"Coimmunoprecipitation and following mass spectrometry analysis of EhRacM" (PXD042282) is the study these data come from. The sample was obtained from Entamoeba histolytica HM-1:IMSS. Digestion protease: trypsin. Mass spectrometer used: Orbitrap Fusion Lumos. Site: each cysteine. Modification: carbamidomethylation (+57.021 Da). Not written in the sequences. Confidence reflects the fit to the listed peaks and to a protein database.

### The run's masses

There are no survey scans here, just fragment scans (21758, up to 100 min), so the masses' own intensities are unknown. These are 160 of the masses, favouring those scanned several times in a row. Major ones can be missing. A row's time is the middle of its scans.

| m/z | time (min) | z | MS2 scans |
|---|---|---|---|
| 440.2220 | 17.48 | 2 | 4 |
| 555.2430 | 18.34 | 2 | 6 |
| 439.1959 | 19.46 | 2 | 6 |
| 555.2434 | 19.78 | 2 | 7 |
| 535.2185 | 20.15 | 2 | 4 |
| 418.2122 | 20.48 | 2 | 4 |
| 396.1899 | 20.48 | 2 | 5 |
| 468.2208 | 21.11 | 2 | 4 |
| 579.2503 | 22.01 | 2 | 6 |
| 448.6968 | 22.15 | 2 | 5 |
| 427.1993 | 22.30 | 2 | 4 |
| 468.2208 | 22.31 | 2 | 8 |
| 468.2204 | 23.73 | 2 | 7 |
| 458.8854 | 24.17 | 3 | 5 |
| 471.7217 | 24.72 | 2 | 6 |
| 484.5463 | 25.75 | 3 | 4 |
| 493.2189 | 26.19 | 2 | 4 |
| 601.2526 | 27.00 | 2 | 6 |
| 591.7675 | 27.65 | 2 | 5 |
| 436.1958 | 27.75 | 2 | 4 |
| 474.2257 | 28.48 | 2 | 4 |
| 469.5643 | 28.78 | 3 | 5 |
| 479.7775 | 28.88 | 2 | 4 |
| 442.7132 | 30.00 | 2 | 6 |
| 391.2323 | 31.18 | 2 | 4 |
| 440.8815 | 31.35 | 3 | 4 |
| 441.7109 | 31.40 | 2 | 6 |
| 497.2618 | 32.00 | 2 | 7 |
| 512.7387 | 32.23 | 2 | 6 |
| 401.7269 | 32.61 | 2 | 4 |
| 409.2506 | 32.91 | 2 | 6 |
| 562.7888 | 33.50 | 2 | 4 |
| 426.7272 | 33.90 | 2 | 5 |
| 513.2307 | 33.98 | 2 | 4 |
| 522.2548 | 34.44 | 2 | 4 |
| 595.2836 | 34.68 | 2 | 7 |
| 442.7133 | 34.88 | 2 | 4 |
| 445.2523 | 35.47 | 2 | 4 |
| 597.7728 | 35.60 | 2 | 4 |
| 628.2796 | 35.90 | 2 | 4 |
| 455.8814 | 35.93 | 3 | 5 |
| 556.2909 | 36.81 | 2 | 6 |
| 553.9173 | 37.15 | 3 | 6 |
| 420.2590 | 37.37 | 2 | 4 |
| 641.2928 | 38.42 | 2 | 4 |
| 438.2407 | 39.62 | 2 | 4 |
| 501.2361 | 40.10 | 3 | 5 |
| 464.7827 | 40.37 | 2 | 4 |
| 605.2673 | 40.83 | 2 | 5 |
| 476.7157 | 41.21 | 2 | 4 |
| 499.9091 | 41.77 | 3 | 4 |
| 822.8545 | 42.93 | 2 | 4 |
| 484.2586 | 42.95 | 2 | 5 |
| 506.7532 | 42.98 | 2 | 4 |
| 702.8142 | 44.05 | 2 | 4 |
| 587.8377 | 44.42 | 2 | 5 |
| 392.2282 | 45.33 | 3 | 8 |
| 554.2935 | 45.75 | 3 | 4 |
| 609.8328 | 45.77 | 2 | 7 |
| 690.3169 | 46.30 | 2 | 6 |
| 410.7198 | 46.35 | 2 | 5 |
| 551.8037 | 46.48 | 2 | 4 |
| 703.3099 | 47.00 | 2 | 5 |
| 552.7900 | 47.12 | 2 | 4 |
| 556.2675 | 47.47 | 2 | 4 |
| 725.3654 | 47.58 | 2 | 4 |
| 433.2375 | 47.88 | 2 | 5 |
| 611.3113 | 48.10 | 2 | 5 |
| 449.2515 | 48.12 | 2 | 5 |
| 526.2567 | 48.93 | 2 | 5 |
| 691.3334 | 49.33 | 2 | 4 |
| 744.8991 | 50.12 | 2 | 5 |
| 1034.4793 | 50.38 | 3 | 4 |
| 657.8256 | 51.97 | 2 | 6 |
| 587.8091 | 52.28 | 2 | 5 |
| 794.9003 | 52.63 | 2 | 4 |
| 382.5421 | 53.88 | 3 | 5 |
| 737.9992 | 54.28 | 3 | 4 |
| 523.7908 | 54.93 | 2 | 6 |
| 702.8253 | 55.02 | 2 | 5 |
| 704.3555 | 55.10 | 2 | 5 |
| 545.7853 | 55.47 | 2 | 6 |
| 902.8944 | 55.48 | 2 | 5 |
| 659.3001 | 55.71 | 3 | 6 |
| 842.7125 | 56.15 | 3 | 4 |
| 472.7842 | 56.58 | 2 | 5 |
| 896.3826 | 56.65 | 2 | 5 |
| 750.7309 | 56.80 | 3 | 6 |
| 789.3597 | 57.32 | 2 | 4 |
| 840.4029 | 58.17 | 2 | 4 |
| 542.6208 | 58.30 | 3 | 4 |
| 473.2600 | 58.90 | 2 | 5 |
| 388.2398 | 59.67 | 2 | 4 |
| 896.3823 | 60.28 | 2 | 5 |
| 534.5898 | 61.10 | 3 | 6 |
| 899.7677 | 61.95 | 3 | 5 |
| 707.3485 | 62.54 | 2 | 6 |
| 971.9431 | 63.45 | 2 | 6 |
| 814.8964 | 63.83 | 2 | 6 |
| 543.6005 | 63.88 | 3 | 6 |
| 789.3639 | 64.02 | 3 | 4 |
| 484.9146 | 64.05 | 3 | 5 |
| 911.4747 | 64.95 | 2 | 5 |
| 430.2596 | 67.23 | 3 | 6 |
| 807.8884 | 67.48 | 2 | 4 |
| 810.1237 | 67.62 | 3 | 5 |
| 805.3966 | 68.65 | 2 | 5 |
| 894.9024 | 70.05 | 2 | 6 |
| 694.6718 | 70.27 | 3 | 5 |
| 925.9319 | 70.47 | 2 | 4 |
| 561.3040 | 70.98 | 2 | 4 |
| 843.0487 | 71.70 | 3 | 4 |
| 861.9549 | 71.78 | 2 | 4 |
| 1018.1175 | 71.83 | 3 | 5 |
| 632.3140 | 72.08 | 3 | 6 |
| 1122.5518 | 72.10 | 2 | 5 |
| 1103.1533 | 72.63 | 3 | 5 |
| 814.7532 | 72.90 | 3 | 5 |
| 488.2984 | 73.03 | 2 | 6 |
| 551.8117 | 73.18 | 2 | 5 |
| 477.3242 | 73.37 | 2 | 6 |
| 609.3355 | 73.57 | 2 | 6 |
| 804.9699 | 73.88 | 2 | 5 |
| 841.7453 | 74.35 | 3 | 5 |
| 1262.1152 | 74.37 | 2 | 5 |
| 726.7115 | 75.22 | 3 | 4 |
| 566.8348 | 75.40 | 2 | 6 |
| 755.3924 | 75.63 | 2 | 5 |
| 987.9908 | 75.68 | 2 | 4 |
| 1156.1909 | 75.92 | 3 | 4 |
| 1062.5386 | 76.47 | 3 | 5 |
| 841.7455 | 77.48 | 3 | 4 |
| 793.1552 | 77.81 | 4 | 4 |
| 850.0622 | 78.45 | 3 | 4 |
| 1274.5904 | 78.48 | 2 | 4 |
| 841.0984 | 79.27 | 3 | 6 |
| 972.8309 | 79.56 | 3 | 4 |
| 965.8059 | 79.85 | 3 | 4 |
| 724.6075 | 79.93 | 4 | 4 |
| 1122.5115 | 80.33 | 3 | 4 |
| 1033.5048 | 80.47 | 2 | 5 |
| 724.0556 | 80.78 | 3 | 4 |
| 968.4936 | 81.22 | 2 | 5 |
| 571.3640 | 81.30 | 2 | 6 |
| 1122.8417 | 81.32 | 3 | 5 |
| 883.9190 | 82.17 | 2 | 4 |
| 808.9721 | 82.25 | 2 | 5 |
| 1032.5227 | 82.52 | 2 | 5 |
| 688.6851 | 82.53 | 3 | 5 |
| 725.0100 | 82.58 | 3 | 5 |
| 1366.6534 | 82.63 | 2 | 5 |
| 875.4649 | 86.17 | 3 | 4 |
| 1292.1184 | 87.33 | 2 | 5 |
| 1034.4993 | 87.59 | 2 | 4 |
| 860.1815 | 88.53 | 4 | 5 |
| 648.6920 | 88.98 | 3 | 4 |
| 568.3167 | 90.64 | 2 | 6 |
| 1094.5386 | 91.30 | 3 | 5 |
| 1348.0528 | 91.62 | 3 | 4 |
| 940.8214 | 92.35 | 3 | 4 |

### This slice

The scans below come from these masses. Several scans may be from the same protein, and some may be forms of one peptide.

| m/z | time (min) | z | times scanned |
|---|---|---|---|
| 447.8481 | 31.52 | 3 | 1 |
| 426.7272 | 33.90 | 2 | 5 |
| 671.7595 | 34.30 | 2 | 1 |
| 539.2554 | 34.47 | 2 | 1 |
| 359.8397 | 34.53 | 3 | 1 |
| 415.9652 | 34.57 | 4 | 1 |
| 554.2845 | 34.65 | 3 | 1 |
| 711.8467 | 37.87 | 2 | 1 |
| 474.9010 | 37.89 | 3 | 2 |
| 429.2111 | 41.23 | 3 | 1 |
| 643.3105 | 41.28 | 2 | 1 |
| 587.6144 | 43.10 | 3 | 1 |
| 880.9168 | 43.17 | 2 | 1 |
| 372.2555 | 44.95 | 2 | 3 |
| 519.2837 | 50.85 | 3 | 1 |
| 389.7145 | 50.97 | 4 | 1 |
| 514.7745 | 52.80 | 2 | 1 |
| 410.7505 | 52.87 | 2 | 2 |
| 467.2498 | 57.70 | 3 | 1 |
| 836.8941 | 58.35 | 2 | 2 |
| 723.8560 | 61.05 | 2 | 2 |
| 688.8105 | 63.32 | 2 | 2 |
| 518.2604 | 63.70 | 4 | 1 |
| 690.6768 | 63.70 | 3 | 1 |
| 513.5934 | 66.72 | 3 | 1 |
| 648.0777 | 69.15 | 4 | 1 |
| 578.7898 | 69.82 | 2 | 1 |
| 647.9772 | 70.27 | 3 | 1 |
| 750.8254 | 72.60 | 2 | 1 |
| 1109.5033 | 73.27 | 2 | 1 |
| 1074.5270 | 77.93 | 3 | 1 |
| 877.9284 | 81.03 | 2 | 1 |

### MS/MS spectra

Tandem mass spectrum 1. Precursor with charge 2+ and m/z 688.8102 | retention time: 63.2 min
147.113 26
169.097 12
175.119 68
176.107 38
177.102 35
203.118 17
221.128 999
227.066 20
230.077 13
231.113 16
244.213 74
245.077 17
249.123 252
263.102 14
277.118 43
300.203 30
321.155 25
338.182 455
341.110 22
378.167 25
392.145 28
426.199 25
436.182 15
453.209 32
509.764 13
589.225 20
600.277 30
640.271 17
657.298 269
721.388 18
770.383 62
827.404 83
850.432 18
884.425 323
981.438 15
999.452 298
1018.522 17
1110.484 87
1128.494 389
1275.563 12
Fragment matches: 175.119 y1 | 221.128 a2 | 227.066 internal ED-H2O | 230.077 internal DGG | 231.113 b2-H2O | 245.077 internal ED | 249.123 b2 | 263.102 internal FD | 277.118 internal FE | 321.155 y2-NH3 | 338.182 y2 | 378.167 b3 | 392.145 internal FED | 436.182 y3-NH3 | 453.209 y3 | 589.225 b6-H2O | 600.277 y4 | 640.271 y5-NH3 | 657.298 y5 | 770.383 y6 | 827.404 y7 | 884.425 y8 | 981.438 y9-H2O | 999.452 y9 | 1110.484 y10-H2O | 1128.494 y10 | 1275.563 y11
Top hit: TFEDGGIGFDYR (confidence 0.99)
Protein: 1,4-alpha-glucan branching enzyme (EHI_106090, C4M384)

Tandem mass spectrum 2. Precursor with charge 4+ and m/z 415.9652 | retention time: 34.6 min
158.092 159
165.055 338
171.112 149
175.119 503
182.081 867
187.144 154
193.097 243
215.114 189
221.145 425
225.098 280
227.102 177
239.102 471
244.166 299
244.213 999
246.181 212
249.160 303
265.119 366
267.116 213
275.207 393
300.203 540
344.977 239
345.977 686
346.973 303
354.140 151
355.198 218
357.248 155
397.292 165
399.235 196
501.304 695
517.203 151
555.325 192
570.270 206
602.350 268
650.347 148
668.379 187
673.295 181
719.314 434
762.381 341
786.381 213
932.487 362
Fragment matches: 249.160 a2 | 275.207 y2 | 354.140 internal ESH | 355.198 internal PEK | 501.304 y4 | 517.203 internal YESH | 602.350 y5 | 762.381 y6 | 786.381 b7 | 932.487 y8
Top hit: IYESHVGICTPEKK (confidence 0.90)
Protein: 1,4-alpha-glucan branching enzyme (EHI_106090, C4M384)

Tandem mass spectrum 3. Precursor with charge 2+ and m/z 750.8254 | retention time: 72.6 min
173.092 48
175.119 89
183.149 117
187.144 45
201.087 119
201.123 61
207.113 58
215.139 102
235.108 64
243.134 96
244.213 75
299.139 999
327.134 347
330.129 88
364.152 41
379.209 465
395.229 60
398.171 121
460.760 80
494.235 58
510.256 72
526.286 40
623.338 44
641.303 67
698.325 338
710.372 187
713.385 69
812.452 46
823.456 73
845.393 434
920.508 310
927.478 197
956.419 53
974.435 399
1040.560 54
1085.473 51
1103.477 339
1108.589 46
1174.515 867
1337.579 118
Fragment matches: 173.092 internal AE-CO | 175.119 y1 | 201.087 internal AE | 207.113 internal YA-CO | 235.108 internal YA | 299.139 a2 | 327.134 b2 | 330.129 internal AEE | 364.152 internal YAE | 379.209 y3 | 398.171 b3 | 494.235 y4 | 641.303 y5 | 698.325 y6 | 845.393 y7 | 956.419 y8-H2O | 974.435 y8 | 1085.473 y9-H2O | 1103.477 y9 | 1174.515 y10 | 1337.579 y11
Top hit: YYAEEFGFDGFR (confidence 0.99)
Protein: 1,4-alpha-glucan branching enzyme (EHI_106090, C4M384)
Probably mixed in: IENDKIVDITSTPISIDTFK, 3+, precursor 750.40. Ions: 243.134 b2 | 395.229 y3 | 510.256 y4 | 623.338 y5 | 710.372 y6 | 713.385 b6 | 812.452 b7 | 823.456 y7 | 920.508 y8 | 927.478 b8 | 1040.560 b9 | 1108.589 y10

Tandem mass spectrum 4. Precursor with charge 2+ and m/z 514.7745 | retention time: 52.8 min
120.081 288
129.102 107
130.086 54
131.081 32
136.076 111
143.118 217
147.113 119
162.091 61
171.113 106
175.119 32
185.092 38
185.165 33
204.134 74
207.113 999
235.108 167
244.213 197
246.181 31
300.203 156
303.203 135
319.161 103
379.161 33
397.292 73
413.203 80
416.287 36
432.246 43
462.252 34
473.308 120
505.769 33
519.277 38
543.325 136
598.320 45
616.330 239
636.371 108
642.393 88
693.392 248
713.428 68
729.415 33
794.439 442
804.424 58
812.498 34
Fragment matches: 120.081 imm F | 129.102 y1-H2O | 130.086 y1-NH3 | 136.076 imm Y | 143.118 internal GI-CO | 147.113 y1 | 171.113 internal GI | 207.113 a2 | 235.108 b2 | 246.181 y2 | 303.203 y3 | 379.161 internal TGYG | 416.287 y4 | 462.252 y9-H2O(2+) | 473.308 y5 | 505.769 precursor-H2O(2+) | 636.371 y6 | 693.392 y7 | 794.439 y8
Top hit: SFTGYGIGVK (confidence 0.99)
Protein: 1,4-alpha-glucan branching enzyme (EHI_106090, C4M384)

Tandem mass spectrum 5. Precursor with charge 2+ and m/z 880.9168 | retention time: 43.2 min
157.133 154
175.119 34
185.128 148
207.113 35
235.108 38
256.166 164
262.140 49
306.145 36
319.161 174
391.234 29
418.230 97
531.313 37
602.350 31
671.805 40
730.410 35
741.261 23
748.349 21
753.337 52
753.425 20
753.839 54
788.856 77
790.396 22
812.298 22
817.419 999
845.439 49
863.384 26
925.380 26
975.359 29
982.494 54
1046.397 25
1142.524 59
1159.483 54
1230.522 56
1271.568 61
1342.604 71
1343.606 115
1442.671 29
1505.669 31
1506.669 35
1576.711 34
Fragment matches: 157.133 a2 | 185.128 b2 | 207.113 internal AY-CO | 235.108 internal AY | 256.166 b3 | 262.140 y2 | 306.145 internal AYA | 319.161 y3 | 418.230 y4 | 531.313 y5 | 602.350 y6 | 671.805 y12(2+) | 730.410 y7 | 753.337 y13(2+) | 753.839 y13(2+) isotope | 788.856 y14(2+) | 845.439 y8 | 982.494 y9 | 1142.524 y10 | 1159.483 b10 | 1230.522 b11 | 1271.568 y11 | 1342.604 y12 | 1343.606 b12 | 1442.671 b13 | 1505.669 y13 | 1506.669 y13 isotope | 1576.711 y14
Top hit: AIAYAECHDQALVGDK (confidence 0.99)
Protein: 1,4-alpha-glucan branching enzyme (EHI_106090, C4M384)

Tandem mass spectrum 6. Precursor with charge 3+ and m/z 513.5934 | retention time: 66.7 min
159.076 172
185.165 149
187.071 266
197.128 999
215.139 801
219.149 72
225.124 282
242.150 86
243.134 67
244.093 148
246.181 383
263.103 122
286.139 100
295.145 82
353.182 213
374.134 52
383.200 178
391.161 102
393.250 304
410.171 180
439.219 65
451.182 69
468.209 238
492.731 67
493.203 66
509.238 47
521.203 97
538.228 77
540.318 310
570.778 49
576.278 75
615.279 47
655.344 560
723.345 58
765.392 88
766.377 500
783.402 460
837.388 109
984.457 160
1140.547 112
Fragment matches: 159.076 a2 | 187.071 b2 | 286.139 b3 | 439.219 y3 | 492.731 y7(2+) | 570.778 y9(2+) | 576.278 y4 | 723.345 y5 | 837.388 y6 | 984.457 y7 | 1140.547 y9
Top hit: GEVIGVFNFHYEK (confidence 0.99)
Protein: 1,4-alpha-glucan branching enzyme (EHI_106090, C4M384)
Probably mixed in: ELQDFFVK, 2+, precursor 513.27. Ions: 243.134 b2 | 246.181 y2 | 393.250 y3 | 540.318 y4 | 655.344 y5 | 783.402 y6

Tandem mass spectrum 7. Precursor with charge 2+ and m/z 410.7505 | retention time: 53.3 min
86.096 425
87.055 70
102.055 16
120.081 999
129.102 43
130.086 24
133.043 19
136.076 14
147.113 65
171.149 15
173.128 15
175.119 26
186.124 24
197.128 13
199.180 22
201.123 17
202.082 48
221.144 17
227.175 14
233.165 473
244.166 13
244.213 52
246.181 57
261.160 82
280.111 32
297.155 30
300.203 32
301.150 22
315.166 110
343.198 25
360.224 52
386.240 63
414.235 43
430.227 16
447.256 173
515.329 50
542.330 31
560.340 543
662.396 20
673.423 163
Fragment matches: 86.096 imm L/I | 87.055 imm N | 120.081 imm F | 129.102 y1-H2O | 130.086 y1-NH3 | 147.113 y1 | 173.128 internal LS-CO | 199.180 internal LL-CO | 201.123 internal LS | 202.082 internal SN | 227.175 internal LL | 233.165 a2 | 246.181 y2 | 261.160 b2 | 297.155 internal LSN-H2O | 301.150 internal SNV | 315.166 internal LSN | 343.198 y3-NH3 | 360.224 y3 | 414.235 internal LSNV | 430.227 y4-NH3 | 447.256 y4 | 542.330 y5-H2O | 560.340 y5 | 673.423 y6
Top hit: FLLSNVK (confidence 0.99)
Protein: 1,4-alpha-glucan branching enzyme (EHI_106090, C4M384)

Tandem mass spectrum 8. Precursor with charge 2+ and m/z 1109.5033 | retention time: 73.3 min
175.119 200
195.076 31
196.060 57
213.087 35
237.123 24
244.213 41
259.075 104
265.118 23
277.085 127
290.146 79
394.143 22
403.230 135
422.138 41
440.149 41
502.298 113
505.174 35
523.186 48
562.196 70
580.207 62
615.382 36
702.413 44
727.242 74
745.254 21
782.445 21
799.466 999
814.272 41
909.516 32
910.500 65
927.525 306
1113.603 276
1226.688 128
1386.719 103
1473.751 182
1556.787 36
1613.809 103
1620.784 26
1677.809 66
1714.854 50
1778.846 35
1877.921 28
Fragment matches: 175.119 y1 | 213.087 b2-CH4SO | 237.123 internal YT-CO | 259.075 b2-H2O | 265.118 internal YT | 277.085 b2 | 290.146 y2 | 403.230 y3 | 422.138 b3-H2O | 440.149 b3 | 502.298 y4 | 523.186 b4-H2O | 580.207 b5-H2O | 615.382 y5 | 702.413 y6 | 727.242 b6-H2O | 745.254 b6 | 782.445 y7-NH3 | 799.466 y7 | 814.272 b7-H2O | 909.516 y8-H2O | 910.500 y8-NH3 | 927.525 y8 | 1113.603 y9 | 1226.688 y10 | 1386.719 y11 | 1473.751 y12 | 1556.787 y13-CH4SO | 1613.809 y14-CH4SO | 1620.784 y13 | 1677.809 y14 | 1714.854 y15-CH4SO | 1778.846 y15 | 1877.921 y16-CH4SO
Top hit: EM(+15.99)YTGM(+15.99)SCLWQPSLVIDR (confidence 0.99)
Protein: 1,4-alpha-glucan branching enzyme (EHI_106090, C4M384)

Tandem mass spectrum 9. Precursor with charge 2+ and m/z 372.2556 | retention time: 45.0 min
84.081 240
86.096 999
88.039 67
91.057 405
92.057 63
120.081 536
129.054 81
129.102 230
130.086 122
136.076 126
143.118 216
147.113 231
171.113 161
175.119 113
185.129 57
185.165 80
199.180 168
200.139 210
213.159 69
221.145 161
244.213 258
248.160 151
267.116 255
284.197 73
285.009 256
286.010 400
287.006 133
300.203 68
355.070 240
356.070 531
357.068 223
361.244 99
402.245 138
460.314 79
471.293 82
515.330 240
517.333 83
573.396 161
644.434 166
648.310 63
Fragment matches: 84.081 imm K-NH3 | 86.096 imm L/I | 129.102 y1-H2O | 130.086 y1-NH3 | 143.118 a2 | 147.113 y1 | 171.113 b2 | 248.160 y2 | 284.197 b3 | 361.244 y3 | 460.314 y4 | 573.396 y5 | 644.434 y6
Top hit: VAIVLTK (confidence 0.99)
Protein: 1,4-alpha-glucan branching enzyme (EHI_106090, C4M384)

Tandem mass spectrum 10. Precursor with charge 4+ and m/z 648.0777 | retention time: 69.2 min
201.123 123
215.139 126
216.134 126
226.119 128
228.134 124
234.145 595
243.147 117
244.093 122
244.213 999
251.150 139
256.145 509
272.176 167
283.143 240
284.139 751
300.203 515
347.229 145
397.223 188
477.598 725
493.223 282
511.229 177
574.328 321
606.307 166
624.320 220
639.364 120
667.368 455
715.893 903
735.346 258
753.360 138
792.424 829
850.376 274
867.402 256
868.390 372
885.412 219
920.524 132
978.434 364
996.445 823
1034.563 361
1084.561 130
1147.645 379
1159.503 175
Fragment matches: 201.123 internal IS | 216.134 y2-H2O | 228.134 internal LN | 234.145 y2 | 243.147 internal NK | 244.093 internal DQ | 251.150 internal LH | 256.145 internal PW-CO | 283.143 internal PNA | 284.139 internal PW | 347.229 y3 | 397.223 internal PWL | 477.598 y12(3+) | 493.223 b4-H2O | 511.229 b4 | 574.328 y10(2+) | 606.307 b5-H2O | 624.320 b5 | 639.364 internal PWLNK | 667.368 y11(2+) | 715.893 y12(2+) | 735.346 b6-H2O | 753.360 b6 | 792.424 y7 | 850.376 b7-H2O | 868.390 b7 | 920.524 y8 | 978.434 b8-H2O | 996.445 b8 | 1034.563 y9 | 1147.645 y10 | 1159.503 b9
Top hit: EMLHLEDQYPWLNKPNAYISK (confidence 0.99)
Protein: 1,4-alpha-glucan branching enzyme (EHI_106090, C4M384)

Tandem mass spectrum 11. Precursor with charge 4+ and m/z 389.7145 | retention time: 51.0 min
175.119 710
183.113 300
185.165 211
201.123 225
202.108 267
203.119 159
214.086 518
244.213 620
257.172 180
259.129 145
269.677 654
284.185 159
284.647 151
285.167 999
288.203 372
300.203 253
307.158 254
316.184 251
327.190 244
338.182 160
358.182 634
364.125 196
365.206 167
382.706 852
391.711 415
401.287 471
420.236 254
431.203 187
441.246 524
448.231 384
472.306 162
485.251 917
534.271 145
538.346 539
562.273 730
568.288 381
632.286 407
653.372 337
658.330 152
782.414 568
Fragment matches: 175.119 y1 | 257.172 a2 | 269.677 y4(2+) | 285.167 b2 | 288.203 y2 | 327.190 y5(2+) | 338.182 b5(2+) | 382.706 y6-H2O(2+) | 391.711 y6(2+) | 401.287 y3 | 420.236 a3 | 431.203 b3-NH3 | 441.246 y7(2+) | 448.231 b3 | 538.346 y4 | 562.273 b4 | 653.372 y5 | 658.330 b5-NH3 | 782.414 y6
Top hit: RQYNLVEDHLLR (confidence 0.99)
Protein: 1,4-alpha-glucan branching enzyme (EHI_106090, C4M384)

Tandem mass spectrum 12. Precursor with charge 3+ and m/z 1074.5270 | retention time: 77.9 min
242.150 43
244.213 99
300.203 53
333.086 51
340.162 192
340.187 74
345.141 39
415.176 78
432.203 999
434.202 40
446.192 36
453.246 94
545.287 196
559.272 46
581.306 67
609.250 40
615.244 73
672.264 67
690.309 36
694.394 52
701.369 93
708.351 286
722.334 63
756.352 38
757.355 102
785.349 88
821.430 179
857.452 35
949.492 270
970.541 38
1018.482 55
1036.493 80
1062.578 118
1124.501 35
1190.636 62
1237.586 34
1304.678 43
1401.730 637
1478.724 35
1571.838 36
Fragment matches: 242.150 internal QI | 333.086 internal CDG | 340.162 internal PNQ | 340.187 internal PIE | 345.141 internal SQE | 415.176 y3-NH3 | 432.203 y3 | 453.246 internal LPNQ | 545.287 y4 | 559.272 b5 | 581.306 internal PNQIQ | 615.244 internal PIECD | 672.264 internal PIECDG | 701.369 y11(2+) | 708.351 y5 | 722.334 b6 | 821.430 y6 | 949.492 y7 | 1018.482 b9-H2O | 1036.493 b9 | 1062.578 y8 | 1190.636 y9 | 1304.678 y10 | 1401.730 y11 | 1571.838 y13
Top hit: ITSQEYVSQPIECDGLPNQIQIYIPCR (confidence 0.99)
Protein: 1,4-alpha-glucan branching enzyme (EHI_106090, C4M384)

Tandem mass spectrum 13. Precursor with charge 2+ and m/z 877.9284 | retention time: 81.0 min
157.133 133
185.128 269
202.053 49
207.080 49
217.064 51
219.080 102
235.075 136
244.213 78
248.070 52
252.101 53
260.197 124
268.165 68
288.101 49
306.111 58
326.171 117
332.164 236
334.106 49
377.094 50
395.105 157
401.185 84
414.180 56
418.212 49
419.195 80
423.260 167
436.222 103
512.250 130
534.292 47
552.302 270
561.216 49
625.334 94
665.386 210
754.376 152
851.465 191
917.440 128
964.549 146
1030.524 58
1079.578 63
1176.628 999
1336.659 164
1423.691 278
Fragment matches: 157.133 a2 | 185.128 b2 | 207.080 internal M(+15.99)S-CO | 217.064 internal M(+15.99)S-H2O | 219.080 internal AM(+15.99) | 235.075 internal M(+15.99)S | 248.070 internal SC | 260.197 y2 | 268.165 b3-CH4SO | 288.101 internal AM(+15.99)S-H2O | 306.111 internal AM(+15.99)S | 326.171 internal PDL | 332.164 b3 | 377.094 internal M(+15.99)SC-H2O | 395.105 internal M(+15.99)SC | 401.185 b4-H2O | 419.195 b4 | 423.260 y3 | 512.250 internal PDLW | 534.292 y4-H2O | 552.302 y4 | 561.216 b5-H2O | 625.334 internal PDLWI | 665.386 y5 | 754.376 internal PDLWIE | 851.465 y6 | 964.549 y7 | 1079.578 y8 | 1176.628 y9 | 1336.659 y10 | 1423.691 y11
Top hit: LAM(+15.99)SCPDLWIEYLK (confidence 0.99)
Protein: 1,4-alpha-glucan branching enzyme (EHI_106090, C4M384)

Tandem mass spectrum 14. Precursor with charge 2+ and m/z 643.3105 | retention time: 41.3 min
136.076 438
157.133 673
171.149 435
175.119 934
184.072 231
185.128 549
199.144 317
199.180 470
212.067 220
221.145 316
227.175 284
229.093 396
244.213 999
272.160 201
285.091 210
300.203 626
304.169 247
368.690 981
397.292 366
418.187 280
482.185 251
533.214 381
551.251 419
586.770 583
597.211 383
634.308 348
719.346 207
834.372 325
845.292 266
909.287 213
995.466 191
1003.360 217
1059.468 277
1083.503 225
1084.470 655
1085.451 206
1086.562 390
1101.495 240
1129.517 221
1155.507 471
Fragment matches: 136.076 imm Y | 157.133 a2 | 175.119 y1 | 185.128 b2 | 272.160 b3 | 368.690 y5(2+) | 551.251 y8(2+) | 586.770 y9(2+) | 634.308 precursor-H2O(2+) | 719.346 y5-NH3 | 834.372 y6-NH3 | 1084.470 y8-NH3 | 1101.495 y8 | 1155.507 y9-NH3
Top hit: IASYDEFRER (confidence 0.99)
Protein: 1,4-alpha-glucan branching enzyme (EHI_106090, C4M384)

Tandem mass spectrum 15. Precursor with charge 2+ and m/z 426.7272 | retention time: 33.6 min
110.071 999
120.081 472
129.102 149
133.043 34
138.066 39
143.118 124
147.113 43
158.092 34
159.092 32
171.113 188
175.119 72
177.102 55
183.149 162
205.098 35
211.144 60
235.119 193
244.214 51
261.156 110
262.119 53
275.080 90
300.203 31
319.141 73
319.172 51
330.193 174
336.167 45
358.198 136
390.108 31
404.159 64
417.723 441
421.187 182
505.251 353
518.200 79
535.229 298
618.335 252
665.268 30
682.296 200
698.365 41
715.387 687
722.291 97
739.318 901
Fragment matches: 110.071 imm H | 158.092 y1-NH3 | 159.092 imm W | 175.119 y1 | 183.149 internal PL-CO | 211.144 internal PL | 235.119 b2 | 319.172 y3 | 330.193 b3-H2O | 358.198 y6(2+) | 417.723 precursor-H2O(2+) | 505.251 y4 | 618.335 y5 | 698.365 y6-NH3 | 715.387 y6
Top hit: HPLWGSR (confidence 0.99)
Protein: 1,4-alpha-glucan branching enzyme (EHI_106090, C4M384)

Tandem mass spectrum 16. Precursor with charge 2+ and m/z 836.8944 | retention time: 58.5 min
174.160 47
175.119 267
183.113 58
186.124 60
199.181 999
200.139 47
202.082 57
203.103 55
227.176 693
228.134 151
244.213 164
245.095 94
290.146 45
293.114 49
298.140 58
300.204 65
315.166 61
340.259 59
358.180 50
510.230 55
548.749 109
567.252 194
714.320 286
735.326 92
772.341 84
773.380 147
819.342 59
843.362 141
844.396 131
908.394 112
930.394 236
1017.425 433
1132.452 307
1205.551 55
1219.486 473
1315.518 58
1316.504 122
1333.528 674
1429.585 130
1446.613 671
Fragment matches: 175.119 y1 | 199.181 a2 | 200.139 internal LN-CO | 202.082 internal NS | 227.176 b2 | 228.134 internal LN | 290.146 y2 | 315.166 internal LNS | 340.259 b3 | 510.230 y4 | 567.252 y5 | 714.320 y6 | 843.362 y7 | 930.394 y8 | 1017.425 y9 | 1132.452 y10 | 1219.486 y11 | 1315.518 y12-H2O | 1316.504 y12-NH3 | 1333.528 y12 | 1429.585 y13-NH3 | 1446.613 y13
Top hit: IILNSDSSEFGGYDR (confidence 0.99)
Protein: 1,4-alpha-glucan branching enzyme (EHI_106090, C4M384)

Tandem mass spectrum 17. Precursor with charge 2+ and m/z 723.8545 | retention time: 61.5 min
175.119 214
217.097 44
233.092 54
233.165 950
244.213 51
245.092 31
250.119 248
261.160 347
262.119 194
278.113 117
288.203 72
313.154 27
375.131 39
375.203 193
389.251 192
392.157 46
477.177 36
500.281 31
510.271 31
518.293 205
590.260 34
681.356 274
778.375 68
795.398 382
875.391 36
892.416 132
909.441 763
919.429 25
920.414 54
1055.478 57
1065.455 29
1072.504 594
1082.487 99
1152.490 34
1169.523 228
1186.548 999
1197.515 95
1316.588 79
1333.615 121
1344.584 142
Fragment matches: 175.119 y1 | 233.165 a2 | 250.119 internal NY-CO | 261.160 b2 | 262.119 internal FN | 278.113 internal NY | 288.203 y2 | 375.203 b3 | 389.251 y3 | 392.157 internal NYN | 500.281 y4-H2O | 518.293 y4 | 681.356 y5 | 778.375 y6-NH3 | 795.398 y6 | 892.416 y7-NH3 | 909.441 y7 | 1055.478 y8-NH3 | 1072.504 y8 | 1169.523 y9-NH3 | 1186.548 y9 | 1316.588 y10-NH3 | 1333.615 y10
Top hit: LFNYNNYETLR (confidence 0.99)
Protein: 1,4-alpha-glucan branching enzyme (EHI_106090, C4M384)

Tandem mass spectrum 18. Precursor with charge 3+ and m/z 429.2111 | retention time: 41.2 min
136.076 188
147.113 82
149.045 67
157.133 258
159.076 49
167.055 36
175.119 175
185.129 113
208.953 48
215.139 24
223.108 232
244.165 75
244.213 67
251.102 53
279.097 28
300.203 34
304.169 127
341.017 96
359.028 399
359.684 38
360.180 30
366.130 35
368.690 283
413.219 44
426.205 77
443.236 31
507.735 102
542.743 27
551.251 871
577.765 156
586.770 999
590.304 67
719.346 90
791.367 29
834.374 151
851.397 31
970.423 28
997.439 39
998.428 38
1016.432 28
The same neutral mass as scan 14, at another charge and at about the same time. The peaks in common include scan 14's b2, y1, y5(2+), y8(2+) and y9(2+).
Fragment matches: 136.076 imm Y | 157.133 a2 | 159.076 internal AS | 175.119 y1 | 185.129 b2 | 223.108 internal SY-CO | 244.165 a3 | 251.102 internal SY | 279.097 internal YD | 304.169 y4(2+) | 359.684 y5-H2O(2+) | 360.180 y5-NH3(2+) | 366.130 internal SYD | 368.690 y5(2+) | 426.205 y6(2+) | 443.236 y3-NH3 | 507.735 y7(2+) | 542.743 y8-NH3(2+) | 551.251 y8(2+) | 577.765 y9-H2O(2+) | 586.770 y9(2+) | 590.304 y4-NH3 | 719.346 y5-NH3 | 834.374 y6-NH3 | 851.397 y6 | 997.439 y7-NH3
Top hit: IASYDEFRER (confidence 0.99)
Protein: 1,4-alpha-glucan branching enzyme (EHI_106090, C4M384)

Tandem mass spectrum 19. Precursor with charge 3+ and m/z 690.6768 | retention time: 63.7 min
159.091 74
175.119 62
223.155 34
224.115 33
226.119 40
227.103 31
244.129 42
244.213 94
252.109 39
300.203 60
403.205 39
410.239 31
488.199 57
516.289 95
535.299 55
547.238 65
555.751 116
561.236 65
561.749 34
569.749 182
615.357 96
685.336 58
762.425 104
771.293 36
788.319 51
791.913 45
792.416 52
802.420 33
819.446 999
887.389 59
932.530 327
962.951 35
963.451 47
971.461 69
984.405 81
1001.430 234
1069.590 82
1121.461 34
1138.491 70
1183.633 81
Fragment matches: 159.091 imm W | 175.119 y1 | 224.115 internal NH-CO | 226.119 b2-H2O | 227.103 b2-NH3 | 244.129 b2 | 252.109 internal NH | 403.205 y3 | 488.199 b4 | 516.289 y4 | 535.299 y9(2+) | 561.236 b9-NH3(2+) | 569.749 b9(2+) | 615.357 y5 | 762.425 y6 | 771.293 b6-NH3 | 788.319 b6 | 791.913 y13(2+) | 792.416 y13(2+) isotope | 802.420 y7-NH3 | 819.446 y7 | 887.389 b7 | 932.530 y8 | 962.951 y16-NH3(2+) | 963.451 y16-NH3(2+) isotope | 971.461 y16(2+) | 984.405 b8-NH3 | 1001.430 b8 | 1069.590 y9 | 1121.461 b9-NH3 | 1138.491 b9 | 1183.633 y10
Top hit: KDEDWNVNHIGFVLNNR (confidence 0.99)
Protein: 1,4-alpha-glucan branching enzyme (EHI_106090, C4M384)

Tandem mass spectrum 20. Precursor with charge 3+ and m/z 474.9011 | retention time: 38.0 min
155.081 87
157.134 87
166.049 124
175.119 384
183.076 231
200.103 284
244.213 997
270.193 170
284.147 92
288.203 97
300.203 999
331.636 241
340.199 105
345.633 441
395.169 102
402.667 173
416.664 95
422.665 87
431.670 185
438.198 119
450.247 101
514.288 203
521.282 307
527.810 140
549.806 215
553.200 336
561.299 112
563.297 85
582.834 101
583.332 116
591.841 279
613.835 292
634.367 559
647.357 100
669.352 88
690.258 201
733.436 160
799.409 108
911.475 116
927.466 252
Fragment matches: 175.119 y1 | 345.633 b6(2+) | 395.169 b7(2+) | 450.247 y3 | 521.282 y4 | 553.200 b5 | 634.367 y5 | 690.258 b6 | 733.436 y6
Top hit: HNEGDHVLAFQR (confidence 0.99)
Protein: 1,4-alpha-glucan branching enzyme (EHI_106090, C4M384)

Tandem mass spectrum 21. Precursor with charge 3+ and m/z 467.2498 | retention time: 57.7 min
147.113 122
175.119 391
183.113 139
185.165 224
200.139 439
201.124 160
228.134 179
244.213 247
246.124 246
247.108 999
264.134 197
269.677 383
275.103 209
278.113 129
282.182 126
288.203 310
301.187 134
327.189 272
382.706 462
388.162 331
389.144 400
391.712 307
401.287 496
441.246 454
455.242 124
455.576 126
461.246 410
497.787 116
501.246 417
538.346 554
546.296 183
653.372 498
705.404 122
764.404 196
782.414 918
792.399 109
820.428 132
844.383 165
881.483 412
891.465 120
Compared with scan 11, this peptide measures about 156.10 Da lighter. Shared peaks include that scan's y3, y4, y4(2+), y5, y5(2+), y6, y6(2+) and y7(2+).
Fragment matches: 175.119 y1 | 200.139 internal NL-CO | 228.134 internal NL | 264.134 a2 | 269.677 y4(2+) | 275.103 b2-NH3 | 278.113 internal YN | 288.203 y2 | 327.189 y5(2+) | 382.706 y6-H2O(2+) | 388.162 b3-H2O | 389.144 b3-NH3 | 391.712 y6(2+) | 401.287 y3 | 441.246 y7(2+) | 461.246 precursor-H2O(3+) | 497.787 y8(2+) | 501.246 b4-H2O | 538.346 y4 | 546.296 y9-NH3(2+) | 653.372 y5 | 764.404 y6-H2O | 782.414 y6 | 844.383 b7-H2O | 881.483 y7
Top hit: QYNLVEDHLLR (confidence 0.99)
Protein: 1,4-alpha-glucan branching enzyme (EHI_106090, C4M384)

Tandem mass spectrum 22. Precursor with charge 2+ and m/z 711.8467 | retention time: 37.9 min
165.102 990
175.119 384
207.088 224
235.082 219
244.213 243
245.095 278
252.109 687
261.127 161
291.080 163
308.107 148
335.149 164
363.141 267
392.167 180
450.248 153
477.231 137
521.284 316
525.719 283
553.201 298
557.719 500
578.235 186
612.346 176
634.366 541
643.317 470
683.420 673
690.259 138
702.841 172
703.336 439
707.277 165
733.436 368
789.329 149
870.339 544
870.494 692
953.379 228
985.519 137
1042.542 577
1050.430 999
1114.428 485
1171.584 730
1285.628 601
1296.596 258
The same neutral mass as scan 20, at another charge and at about the same time. The peaks in common include that scan's b5, b6, y1, y3, y4, y5 and y6.
Fragment matches: 175.119 y1 | 235.082 b2-NH3 | 252.109 b2 | 363.141 b3-H2O | 450.248 y3 | 521.284 y4 | 553.201 b5 | 634.366 y5 | 643.317 y11(2+) | 690.259 b6 | 702.841 precursor-H2O(2+) | 703.336 precursor-NH3(2+) | 733.436 y6 | 789.329 b7 | 870.494 y7 | 985.519 y8 | 1042.542 y9 | 1171.584 y10 | 1285.628 y11
Top hit: HNEGDHVLAFQR (confidence 0.99)
Protein: 1,4-alpha-glucan branching enzyme (EHI_106090, C4M384)
Probably mixed in: FCPM(+15.99)YENECR, 2+, precursor 711.27. Ions: 308.107 b2 | 335.149 y2 | 578.235 y4 | 707.277 y5 | 870.339 y6 | 1114.428 y8

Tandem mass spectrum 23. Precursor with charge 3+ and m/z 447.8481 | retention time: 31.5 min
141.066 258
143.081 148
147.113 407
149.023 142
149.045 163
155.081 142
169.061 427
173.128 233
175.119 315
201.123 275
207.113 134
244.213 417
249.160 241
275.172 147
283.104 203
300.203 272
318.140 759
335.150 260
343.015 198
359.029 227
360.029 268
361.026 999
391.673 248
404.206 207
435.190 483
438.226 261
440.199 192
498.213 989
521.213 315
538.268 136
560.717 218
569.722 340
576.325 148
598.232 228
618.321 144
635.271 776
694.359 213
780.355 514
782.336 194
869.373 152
Fragment matches: 169.061 b2-H2O | 175.119 y1 | 283.104 b3-H2O | 318.140 y4(2+) | 335.150 y2 | 391.673 y5(2+) | 435.190 y6(2+) | 498.213 y3 | 521.213 y8(2+) | 569.722 y9-NH3(2+) | 598.232 y10-NH3(2+) | 635.271 y4 | 782.336 y5 | 869.373 y6
Top hit: EGNGDSFHYCR (confidence 0.99)
Protein: 1,4-alpha-glucan branching enzyme (EHI_106090, C4M384)

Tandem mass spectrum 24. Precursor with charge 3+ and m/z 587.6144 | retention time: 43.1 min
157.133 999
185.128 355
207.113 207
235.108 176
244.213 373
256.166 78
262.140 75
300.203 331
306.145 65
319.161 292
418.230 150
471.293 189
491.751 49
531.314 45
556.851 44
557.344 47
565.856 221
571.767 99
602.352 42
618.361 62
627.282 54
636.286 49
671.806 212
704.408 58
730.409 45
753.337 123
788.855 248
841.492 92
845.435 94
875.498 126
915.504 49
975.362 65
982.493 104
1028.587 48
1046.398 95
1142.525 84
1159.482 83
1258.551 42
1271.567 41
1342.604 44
The same neutral mass as scan 5, at another charge and at about the same time. Recurring here: scan 5's y8, y9, y10, y11, y12, y12(2+), y13(2+) and y14(2+).
Fragment matches: 157.133 a2 | 185.128 b2 | 207.113 internal AY-CO | 235.108 internal AY | 256.166 b3 | 262.140 y2 | 306.145 internal AYA | 319.161 y3 | 418.230 y4 | 491.751 y9(2+) | 531.314 y5 | 571.767 y10(2+) | 602.352 y6 | 627.282 y11-H2O(2+) | 636.286 y11(2+) | 671.806 y12(2+) | 730.409 y7 | 753.337 y13(2+) | 788.855 y14(2+) | 845.435 y8 | 982.493 y9 | 1142.525 y10 | 1159.482 b10 | 1271.567 y11 | 1342.604 y12
Top hit: AIAYAECHDQALVGDK (confidence 0.99)
Protein: 1,4-alpha-glucan branching enzyme (EHI_106090, C4M384)

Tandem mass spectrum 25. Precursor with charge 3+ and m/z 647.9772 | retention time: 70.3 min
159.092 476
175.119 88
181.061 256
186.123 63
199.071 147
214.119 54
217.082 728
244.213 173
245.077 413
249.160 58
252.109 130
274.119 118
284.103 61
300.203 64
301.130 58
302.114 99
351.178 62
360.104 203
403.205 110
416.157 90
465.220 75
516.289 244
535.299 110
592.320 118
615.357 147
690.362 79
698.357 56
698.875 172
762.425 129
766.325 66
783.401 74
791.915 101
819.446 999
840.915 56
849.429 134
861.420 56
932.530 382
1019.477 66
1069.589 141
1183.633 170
Relative to scan 19, the neutral mass is about 128.10 Da lighter. Shared peaks include scan 19's y5, y6, y7, y8, y9, y9(2+), y10 and y13(2+). Moved by the same mass: that scan's b4 to 360.104 (b3 here).
Fragment matches: 159.092 imm W | 175.119 y1 | 186.123 internal NV-CO | 214.119 internal NV | 217.082 a2 | 245.077 b2 | 252.109 internal NH | 274.119 internal DW-CO | 301.130 internal WN | 302.114 internal DW | 351.178 internal VNH | 360.104 b3 | 403.205 y3 | 416.157 internal DWN | 465.220 internal NVNH | 516.289 y4 | 535.299 y9(2+) | 592.320 y10(2+) | 615.357 y5 | 690.362 y12-NH3(2+) | 698.875 y12(2+) | 762.425 y6 | 783.401 y13-NH3(2+) | 791.915 y13(2+) | 819.446 y7 | 840.915 y14-NH3(2+) | 849.429 y14(2+) | 932.530 y8 | 1069.589 y9 | 1183.633 y10
Top hit: DEDWNVNHIGFVLNNR (confidence 0.99)
Protein: 1,4-alpha-glucan branching enzyme (EHI_106090, C4M384)

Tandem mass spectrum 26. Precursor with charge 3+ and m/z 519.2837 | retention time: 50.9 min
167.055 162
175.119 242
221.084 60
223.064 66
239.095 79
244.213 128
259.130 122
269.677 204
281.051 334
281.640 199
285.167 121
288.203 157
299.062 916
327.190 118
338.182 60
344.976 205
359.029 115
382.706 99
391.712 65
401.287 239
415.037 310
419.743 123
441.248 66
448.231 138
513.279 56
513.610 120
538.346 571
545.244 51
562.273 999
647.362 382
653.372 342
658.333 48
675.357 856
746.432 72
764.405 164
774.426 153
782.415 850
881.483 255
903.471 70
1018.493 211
The same neutral mass as scan 11, in a different charge state and at about the same time. The peaks in common include that scan's y3, y4, y4(2+), y5, y5(2+), y6, y6(2+) and y7(2+).
Fragment matches: 175.119 y1 | 269.677 y4(2+) | 281.640 b4(2+) | 285.167 b2 | 288.203 y2 | 327.190 y5(2+) | 338.182 b5(2+) | 382.706 y6-H2O(2+) | 391.712 y6(2+) | 401.287 y3 | 441.248 y7(2+) | 448.231 b3 | 513.279 precursor-H2O(3+) | 513.610 precursor-NH3(3+) | 538.346 y4 | 545.244 b4-NH3 | 562.273 b4 | 647.362 a5 | 653.372 y5 | 658.333 b5-NH3 | 675.357 b5 | 746.432 a6 | 764.405 y6-H2O | 774.426 b6 | 782.415 y6 | 881.483 y7 | 903.471 b7 | 1018.493 b8
Top hit: RQYNLVEDHLLR (confidence 0.99)
Protein: 1,4-alpha-glucan branching enzyme (EHI_106090, C4M384)

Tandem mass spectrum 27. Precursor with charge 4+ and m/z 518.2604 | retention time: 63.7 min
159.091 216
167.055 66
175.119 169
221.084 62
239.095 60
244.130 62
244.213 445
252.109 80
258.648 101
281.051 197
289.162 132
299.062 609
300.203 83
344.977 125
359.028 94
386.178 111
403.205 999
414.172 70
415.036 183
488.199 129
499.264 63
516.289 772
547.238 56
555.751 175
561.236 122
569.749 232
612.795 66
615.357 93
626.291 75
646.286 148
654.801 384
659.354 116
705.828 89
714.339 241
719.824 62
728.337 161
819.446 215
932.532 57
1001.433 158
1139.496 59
The same neutral mass as scan 19, at another charge and at about the same time. The peaks in common include that scan's b8, b9(2+), y1, y3, y4, y5, y7 and y8.
Fragment matches: 159.091 imm W | 175.119 y1 | 244.130 b2 | 252.109 internal NH | 258.648 y4(2+) | 289.162 y2 | 386.178 y3-NH3 | 403.205 y3 | 488.199 b4 | 499.264 y4-NH3 | 516.289 y4 | 561.236 b9-NH3(2+) | 569.749 b9(2+) | 615.357 y5 | 626.291 b10(2+) | 646.286 b11-NH3(2+) | 654.801 b11(2+) | 719.824 b12-NH3(2+) | 728.337 b12(2+) | 819.446 y7 | 932.532 y8 | 1001.433 b8
Top hit: KDEDWNVNHIGFVLNNR (confidence 0.99)
Protein: 1,4-alpha-glucan branching enzyme (EHI_106090, C4M384)

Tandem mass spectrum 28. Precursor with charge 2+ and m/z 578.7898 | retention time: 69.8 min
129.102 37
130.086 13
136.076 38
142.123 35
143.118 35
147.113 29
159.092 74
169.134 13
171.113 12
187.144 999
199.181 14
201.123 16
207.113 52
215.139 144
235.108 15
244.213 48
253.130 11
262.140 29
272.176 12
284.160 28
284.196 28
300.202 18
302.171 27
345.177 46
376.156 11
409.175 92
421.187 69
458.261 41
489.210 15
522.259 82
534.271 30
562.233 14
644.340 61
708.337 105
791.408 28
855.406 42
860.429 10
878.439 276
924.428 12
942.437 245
Fragment matches: 129.102 y1-H2O | 130.086 y1-NH3 | 147.113 y1 | 159.092 imm W | 187.144 a2 | 201.123 internal IS | 207.113 internal SF-CO | 215.139 b2 | 235.108 internal SF | 262.140 y2 | 284.160 b3-H2O | 302.171 b3 | 345.177 y3-CH4SO | 376.156 internal LM(+15.99)D | 409.175 y3 | 421.187 internal SFW | 458.261 y4-CH4SO | 522.259 y4 | 534.271 internal ISFW | 562.233 internal WLM(+15.99)D | 644.340 y5-CH4SO | 708.337 y5 | 791.408 y6-CH4SO | 855.406 y6 | 878.439 y7-CH4SO | 924.428 y7-H2O | 942.437 y7
Top hit: TISFWLM(+15.99)DK (confidence 0.99)
Protein: 1,4-alpha-glucan branching enzyme (EHI_106090, C4M384)

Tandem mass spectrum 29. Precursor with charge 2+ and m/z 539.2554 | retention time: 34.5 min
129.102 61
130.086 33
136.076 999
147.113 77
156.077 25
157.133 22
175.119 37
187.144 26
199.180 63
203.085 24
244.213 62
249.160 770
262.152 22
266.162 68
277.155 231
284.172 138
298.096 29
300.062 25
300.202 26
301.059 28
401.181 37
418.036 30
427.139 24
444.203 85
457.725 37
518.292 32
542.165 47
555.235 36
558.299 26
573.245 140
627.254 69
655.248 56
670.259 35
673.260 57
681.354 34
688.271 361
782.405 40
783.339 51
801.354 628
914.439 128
Fragment matches: 129.102 y1-H2O | 130.086 y1-NH3 | 136.076 imm Y | 147.113 y1 | 249.160 a2 | 266.162 y2-H2O | 277.155 b2 | 284.172 y2 | 298.096 internal CH | 401.181 y6(2+) | 427.139 internal ECH | 444.203 y3 | 457.725 y7(2+) | 542.165 internal DECH | 555.235 y4-H2O | 573.245 y4 | 670.259 y5-H2O | 688.271 y5 | 783.339 y6-H2O | 801.354 y6 | 914.439 y7
Top hit: YLIDECHK (confidence 0.99)
Protein: 1,4-alpha-glucan branching enzyme (EHI_106090, C4M384)

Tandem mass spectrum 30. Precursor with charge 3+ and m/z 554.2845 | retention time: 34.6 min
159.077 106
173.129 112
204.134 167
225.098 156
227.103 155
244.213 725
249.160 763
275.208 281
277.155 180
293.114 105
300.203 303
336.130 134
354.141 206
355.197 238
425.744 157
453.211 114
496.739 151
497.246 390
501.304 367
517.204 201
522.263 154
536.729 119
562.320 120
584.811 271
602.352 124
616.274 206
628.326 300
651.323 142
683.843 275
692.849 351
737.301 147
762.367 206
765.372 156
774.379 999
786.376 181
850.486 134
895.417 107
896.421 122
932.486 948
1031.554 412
Same neutral mass as scan 2, at another charge and at about the same time. Shared peaks include scan 2's b7, y2, y4, y5 and y8.
Fragment matches: 225.098 internal SH | 227.103 internal PE | 249.160 a2 | 275.208 y2 | 277.155 b2 | 293.114 internal YE | 336.130 internal ESH-H2O | 354.141 internal ESH | 355.197 internal PEK | 453.211 internal ESHV | 501.304 y4 | 517.204 internal YESH | 584.811 y10(2+) | 602.352 y5 | 628.326 y11(2+) | 683.843 y12-H2O(2+) | 692.849 y12(2+) | 765.372 y13-H2O(2+) | 774.379 y13(2+) | 786.376 b7 | 932.486 y8 | 1031.554 y9
Top hit: IYESHVGICTPEKK (confidence 0.99)
Protein: 1,4-alpha-glucan branching enzyme (EHI_106090, C4M384)

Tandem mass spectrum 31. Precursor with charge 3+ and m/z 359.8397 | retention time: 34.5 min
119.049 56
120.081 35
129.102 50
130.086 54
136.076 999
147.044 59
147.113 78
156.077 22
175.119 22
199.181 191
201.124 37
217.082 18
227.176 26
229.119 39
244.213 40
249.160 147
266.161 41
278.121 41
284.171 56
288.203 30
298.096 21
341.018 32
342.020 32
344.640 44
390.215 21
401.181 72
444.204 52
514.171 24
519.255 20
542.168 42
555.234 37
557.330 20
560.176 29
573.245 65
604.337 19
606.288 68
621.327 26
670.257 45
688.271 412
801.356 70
The same neutral mass as scan 29, in a different charge state and at about the same time. Shared peaks include scan 29's y1, y2, y3, y4, y5, y6 and y6(2+).
Fragment matches: 129.102 y1-H2O | 130.086 y1-NH3 | 136.076 imm Y | 147.113 y1 | 199.181 internal LI-CO | 201.124 internal ID-CO | 227.176 internal LI | 229.119 internal ID | 249.160 a2 | 266.161 y2-H2O | 278.121 y4-H2O(2+) | 284.171 y2 | 298.096 internal CH | 344.640 y5(2+) | 401.181 y6(2+) | 444.204 y3 | 542.168 internal DECH | 555.234 y4-H2O | 573.245 y4 | 670.257 y5-H2O | 688.271 y5 | 801.356 y6
Top hit: YLIDECHK (confidence 0.99)
Protein: 1,4-alpha-glucan branching enzyme (EHI_106090, C4M384)

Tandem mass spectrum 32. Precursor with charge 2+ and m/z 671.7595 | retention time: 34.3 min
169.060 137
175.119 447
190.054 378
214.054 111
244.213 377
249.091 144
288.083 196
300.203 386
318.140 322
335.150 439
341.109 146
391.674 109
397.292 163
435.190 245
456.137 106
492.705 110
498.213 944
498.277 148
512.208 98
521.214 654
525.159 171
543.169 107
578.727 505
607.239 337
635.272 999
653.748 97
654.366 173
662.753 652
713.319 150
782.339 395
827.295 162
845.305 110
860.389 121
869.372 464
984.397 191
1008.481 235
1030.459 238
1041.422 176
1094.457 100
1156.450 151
Against scan 23, the neutral mass is about 0.98 Da heavier. Recurring here: scan 23's y2, y3, y4, y5, y5(2+), y6, y6(2+) and y8(2+).
Fragment matches: 169.060 b2-H2O | 175.119 y1 | 288.083 internal N(+0.98)GD | 335.150 y2 | 341.109 b4-H2O | 391.674 y5(2+) | 435.190 y6(2+) | 456.137 b5-H2O | 492.705 y7(2+) | 498.213 y3 | 512.208 y8-H2O(2+) | 521.214 y8(2+) | 543.169 b6-H2O | 578.727 y9(2+) | 607.239 y10(2+) | 635.272 y4 | 662.753 precursor-H2O(2+) | 782.339 y5 | 827.295 b8-H2O | 845.305 b8 | 869.372 y6 | 984.397 y7 | 1041.422 y8 | 1156.450 y9
Top hit: EGN(+0.98)GDSFHYCR (confidence 0.99)
Protein: 1,4-alpha-glucan branching enzyme (EHI_106090, C4M384)

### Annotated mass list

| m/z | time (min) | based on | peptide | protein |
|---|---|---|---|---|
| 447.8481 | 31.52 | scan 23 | EGNGDSFHYCR | 1,4-alpha-glucan branching enzyme (C4M384) |
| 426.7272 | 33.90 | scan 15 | HPLWGSR | 1,4-alpha-glucan branching enzyme (C4M384) |
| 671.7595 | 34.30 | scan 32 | EGN(+0.98)GDSFHYCR | 1,4-alpha-glucan branching enzyme (C4M384) |
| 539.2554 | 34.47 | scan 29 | YLIDECHK | 1,4-alpha-glucan branching enzyme (C4M384) |
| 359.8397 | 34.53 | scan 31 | YLIDECHK | 1,4-alpha-glucan branching enzyme (C4M384) |
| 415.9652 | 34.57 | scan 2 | IYESHVGICTPEKK | 1,4-alpha-glucan branching enzyme (C4M384) |
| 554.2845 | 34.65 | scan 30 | IYESHVGICTPEKK | 1,4-alpha-glucan branching enzyme (C4M384) |
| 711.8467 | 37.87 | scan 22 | HNEGDHVLAFQR | 1,4-alpha-glucan branching enzyme (C4M384) |
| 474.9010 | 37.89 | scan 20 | HNEGDHVLAFQR | 1,4-alpha-glucan branching enzyme (C4M384) |
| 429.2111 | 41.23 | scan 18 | IASYDEFRER | 1,4-alpha-glucan branching enzyme (C4M384) |
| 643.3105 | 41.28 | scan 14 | IASYDEFRER | 1,4-alpha-glucan branching enzyme (C4M384) |
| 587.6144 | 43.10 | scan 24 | AIAYAECHDQALVGDK | 1,4-alpha-glucan branching enzyme (C4M384) |
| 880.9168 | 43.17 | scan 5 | AIAYAECHDQALVGDK | 1,4-alpha-glucan branching enzyme (C4M384) |
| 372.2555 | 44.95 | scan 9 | VAIVLTK | 1,4-alpha-glucan branching enzyme (C4M384) |
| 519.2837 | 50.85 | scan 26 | RQYNLVEDHLLR | 1,4-alpha-glucan branching enzyme (C4M384) |
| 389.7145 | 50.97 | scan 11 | RQYNLVEDHLLR | 1,4-alpha-glucan branching enzyme (C4M384) |
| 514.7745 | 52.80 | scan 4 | SFTGYGIGVK | 1,4-alpha-glucan branching enzyme (C4M384) |
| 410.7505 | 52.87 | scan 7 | FLLSNVK | 1,4-alpha-glucan branching enzyme (C4M384) |
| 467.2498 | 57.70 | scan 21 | QYNLVEDHLLR | 1,4-alpha-glucan branching enzyme (C4M384) |
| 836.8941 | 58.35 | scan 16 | IILNSDSSEFGGYDR | 1,4-alpha-glucan branching enzyme (C4M384) |
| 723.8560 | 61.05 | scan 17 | LFNYNNYETLR | 1,4-alpha-glucan branching enzyme (C4M384) |
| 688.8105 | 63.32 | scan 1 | TFEDGGIGFDYR | 1,4-alpha-glucan branching enzyme (C4M384) |
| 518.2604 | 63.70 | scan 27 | KDEDWNVNHIGFVLNNR | 1,4-alpha-glucan branching enzyme (C4M384) |
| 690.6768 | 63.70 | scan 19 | KDEDWNVNHIGFVLNNR | 1,4-alpha-glucan branching enzyme (C4M384) |
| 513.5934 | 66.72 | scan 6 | GEVIGVFNFHYEK | 1,4-alpha-glucan branching enzyme (C4M384) |
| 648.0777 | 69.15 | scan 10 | EMLHLEDQYPWLNKPNAYISK | 1,4-alpha-glucan branching enzyme (C4M384) |
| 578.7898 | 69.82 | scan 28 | TISFWLM(+15.99)DK | 1,4-alpha-glucan branching enzyme (C4M384) |
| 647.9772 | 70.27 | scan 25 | DEDWNVNHIGFVLNNR | 1,4-alpha-glucan branching enzyme (C4M384) |
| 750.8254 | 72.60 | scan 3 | YYAEEFGFDGFR | 1,4-alpha-glucan branching enzyme (C4M384) |
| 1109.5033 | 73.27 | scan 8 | EM(+15.99)YTGM(+15.99)SCLWQPSLVIDR | 1,4-alpha-glucan branching enzyme (C4M384) |
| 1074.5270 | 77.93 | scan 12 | ITSQEYVSQPIECDGLPNQIQIYIPCR | 1,4-alpha-glucan branching enzyme (C4M384) |
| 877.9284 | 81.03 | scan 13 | LAM(+15.99)SCPDLWIEYLK | 1,4-alpha-glucan branching enzyme (C4M384) |

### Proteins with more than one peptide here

- Scans 1, 2, 3, 4, 5, 6, 7, 8, 9, 10, 11, 12, 13, 14, 15, 16, 17, 18, 19, 20, 21, 22, 23, 24, 25, 26, 27, 28, 29, 30, 31 and 32: 24 peptides of 1,4-alpha-glucan branching enzyme (EHI_106090, C4M384). These scans cover residues 182-205, 254-261, 302-338, 405-430, 433-449, 455-497, 536-558, 568-623 and 630-678 of its 680 residues.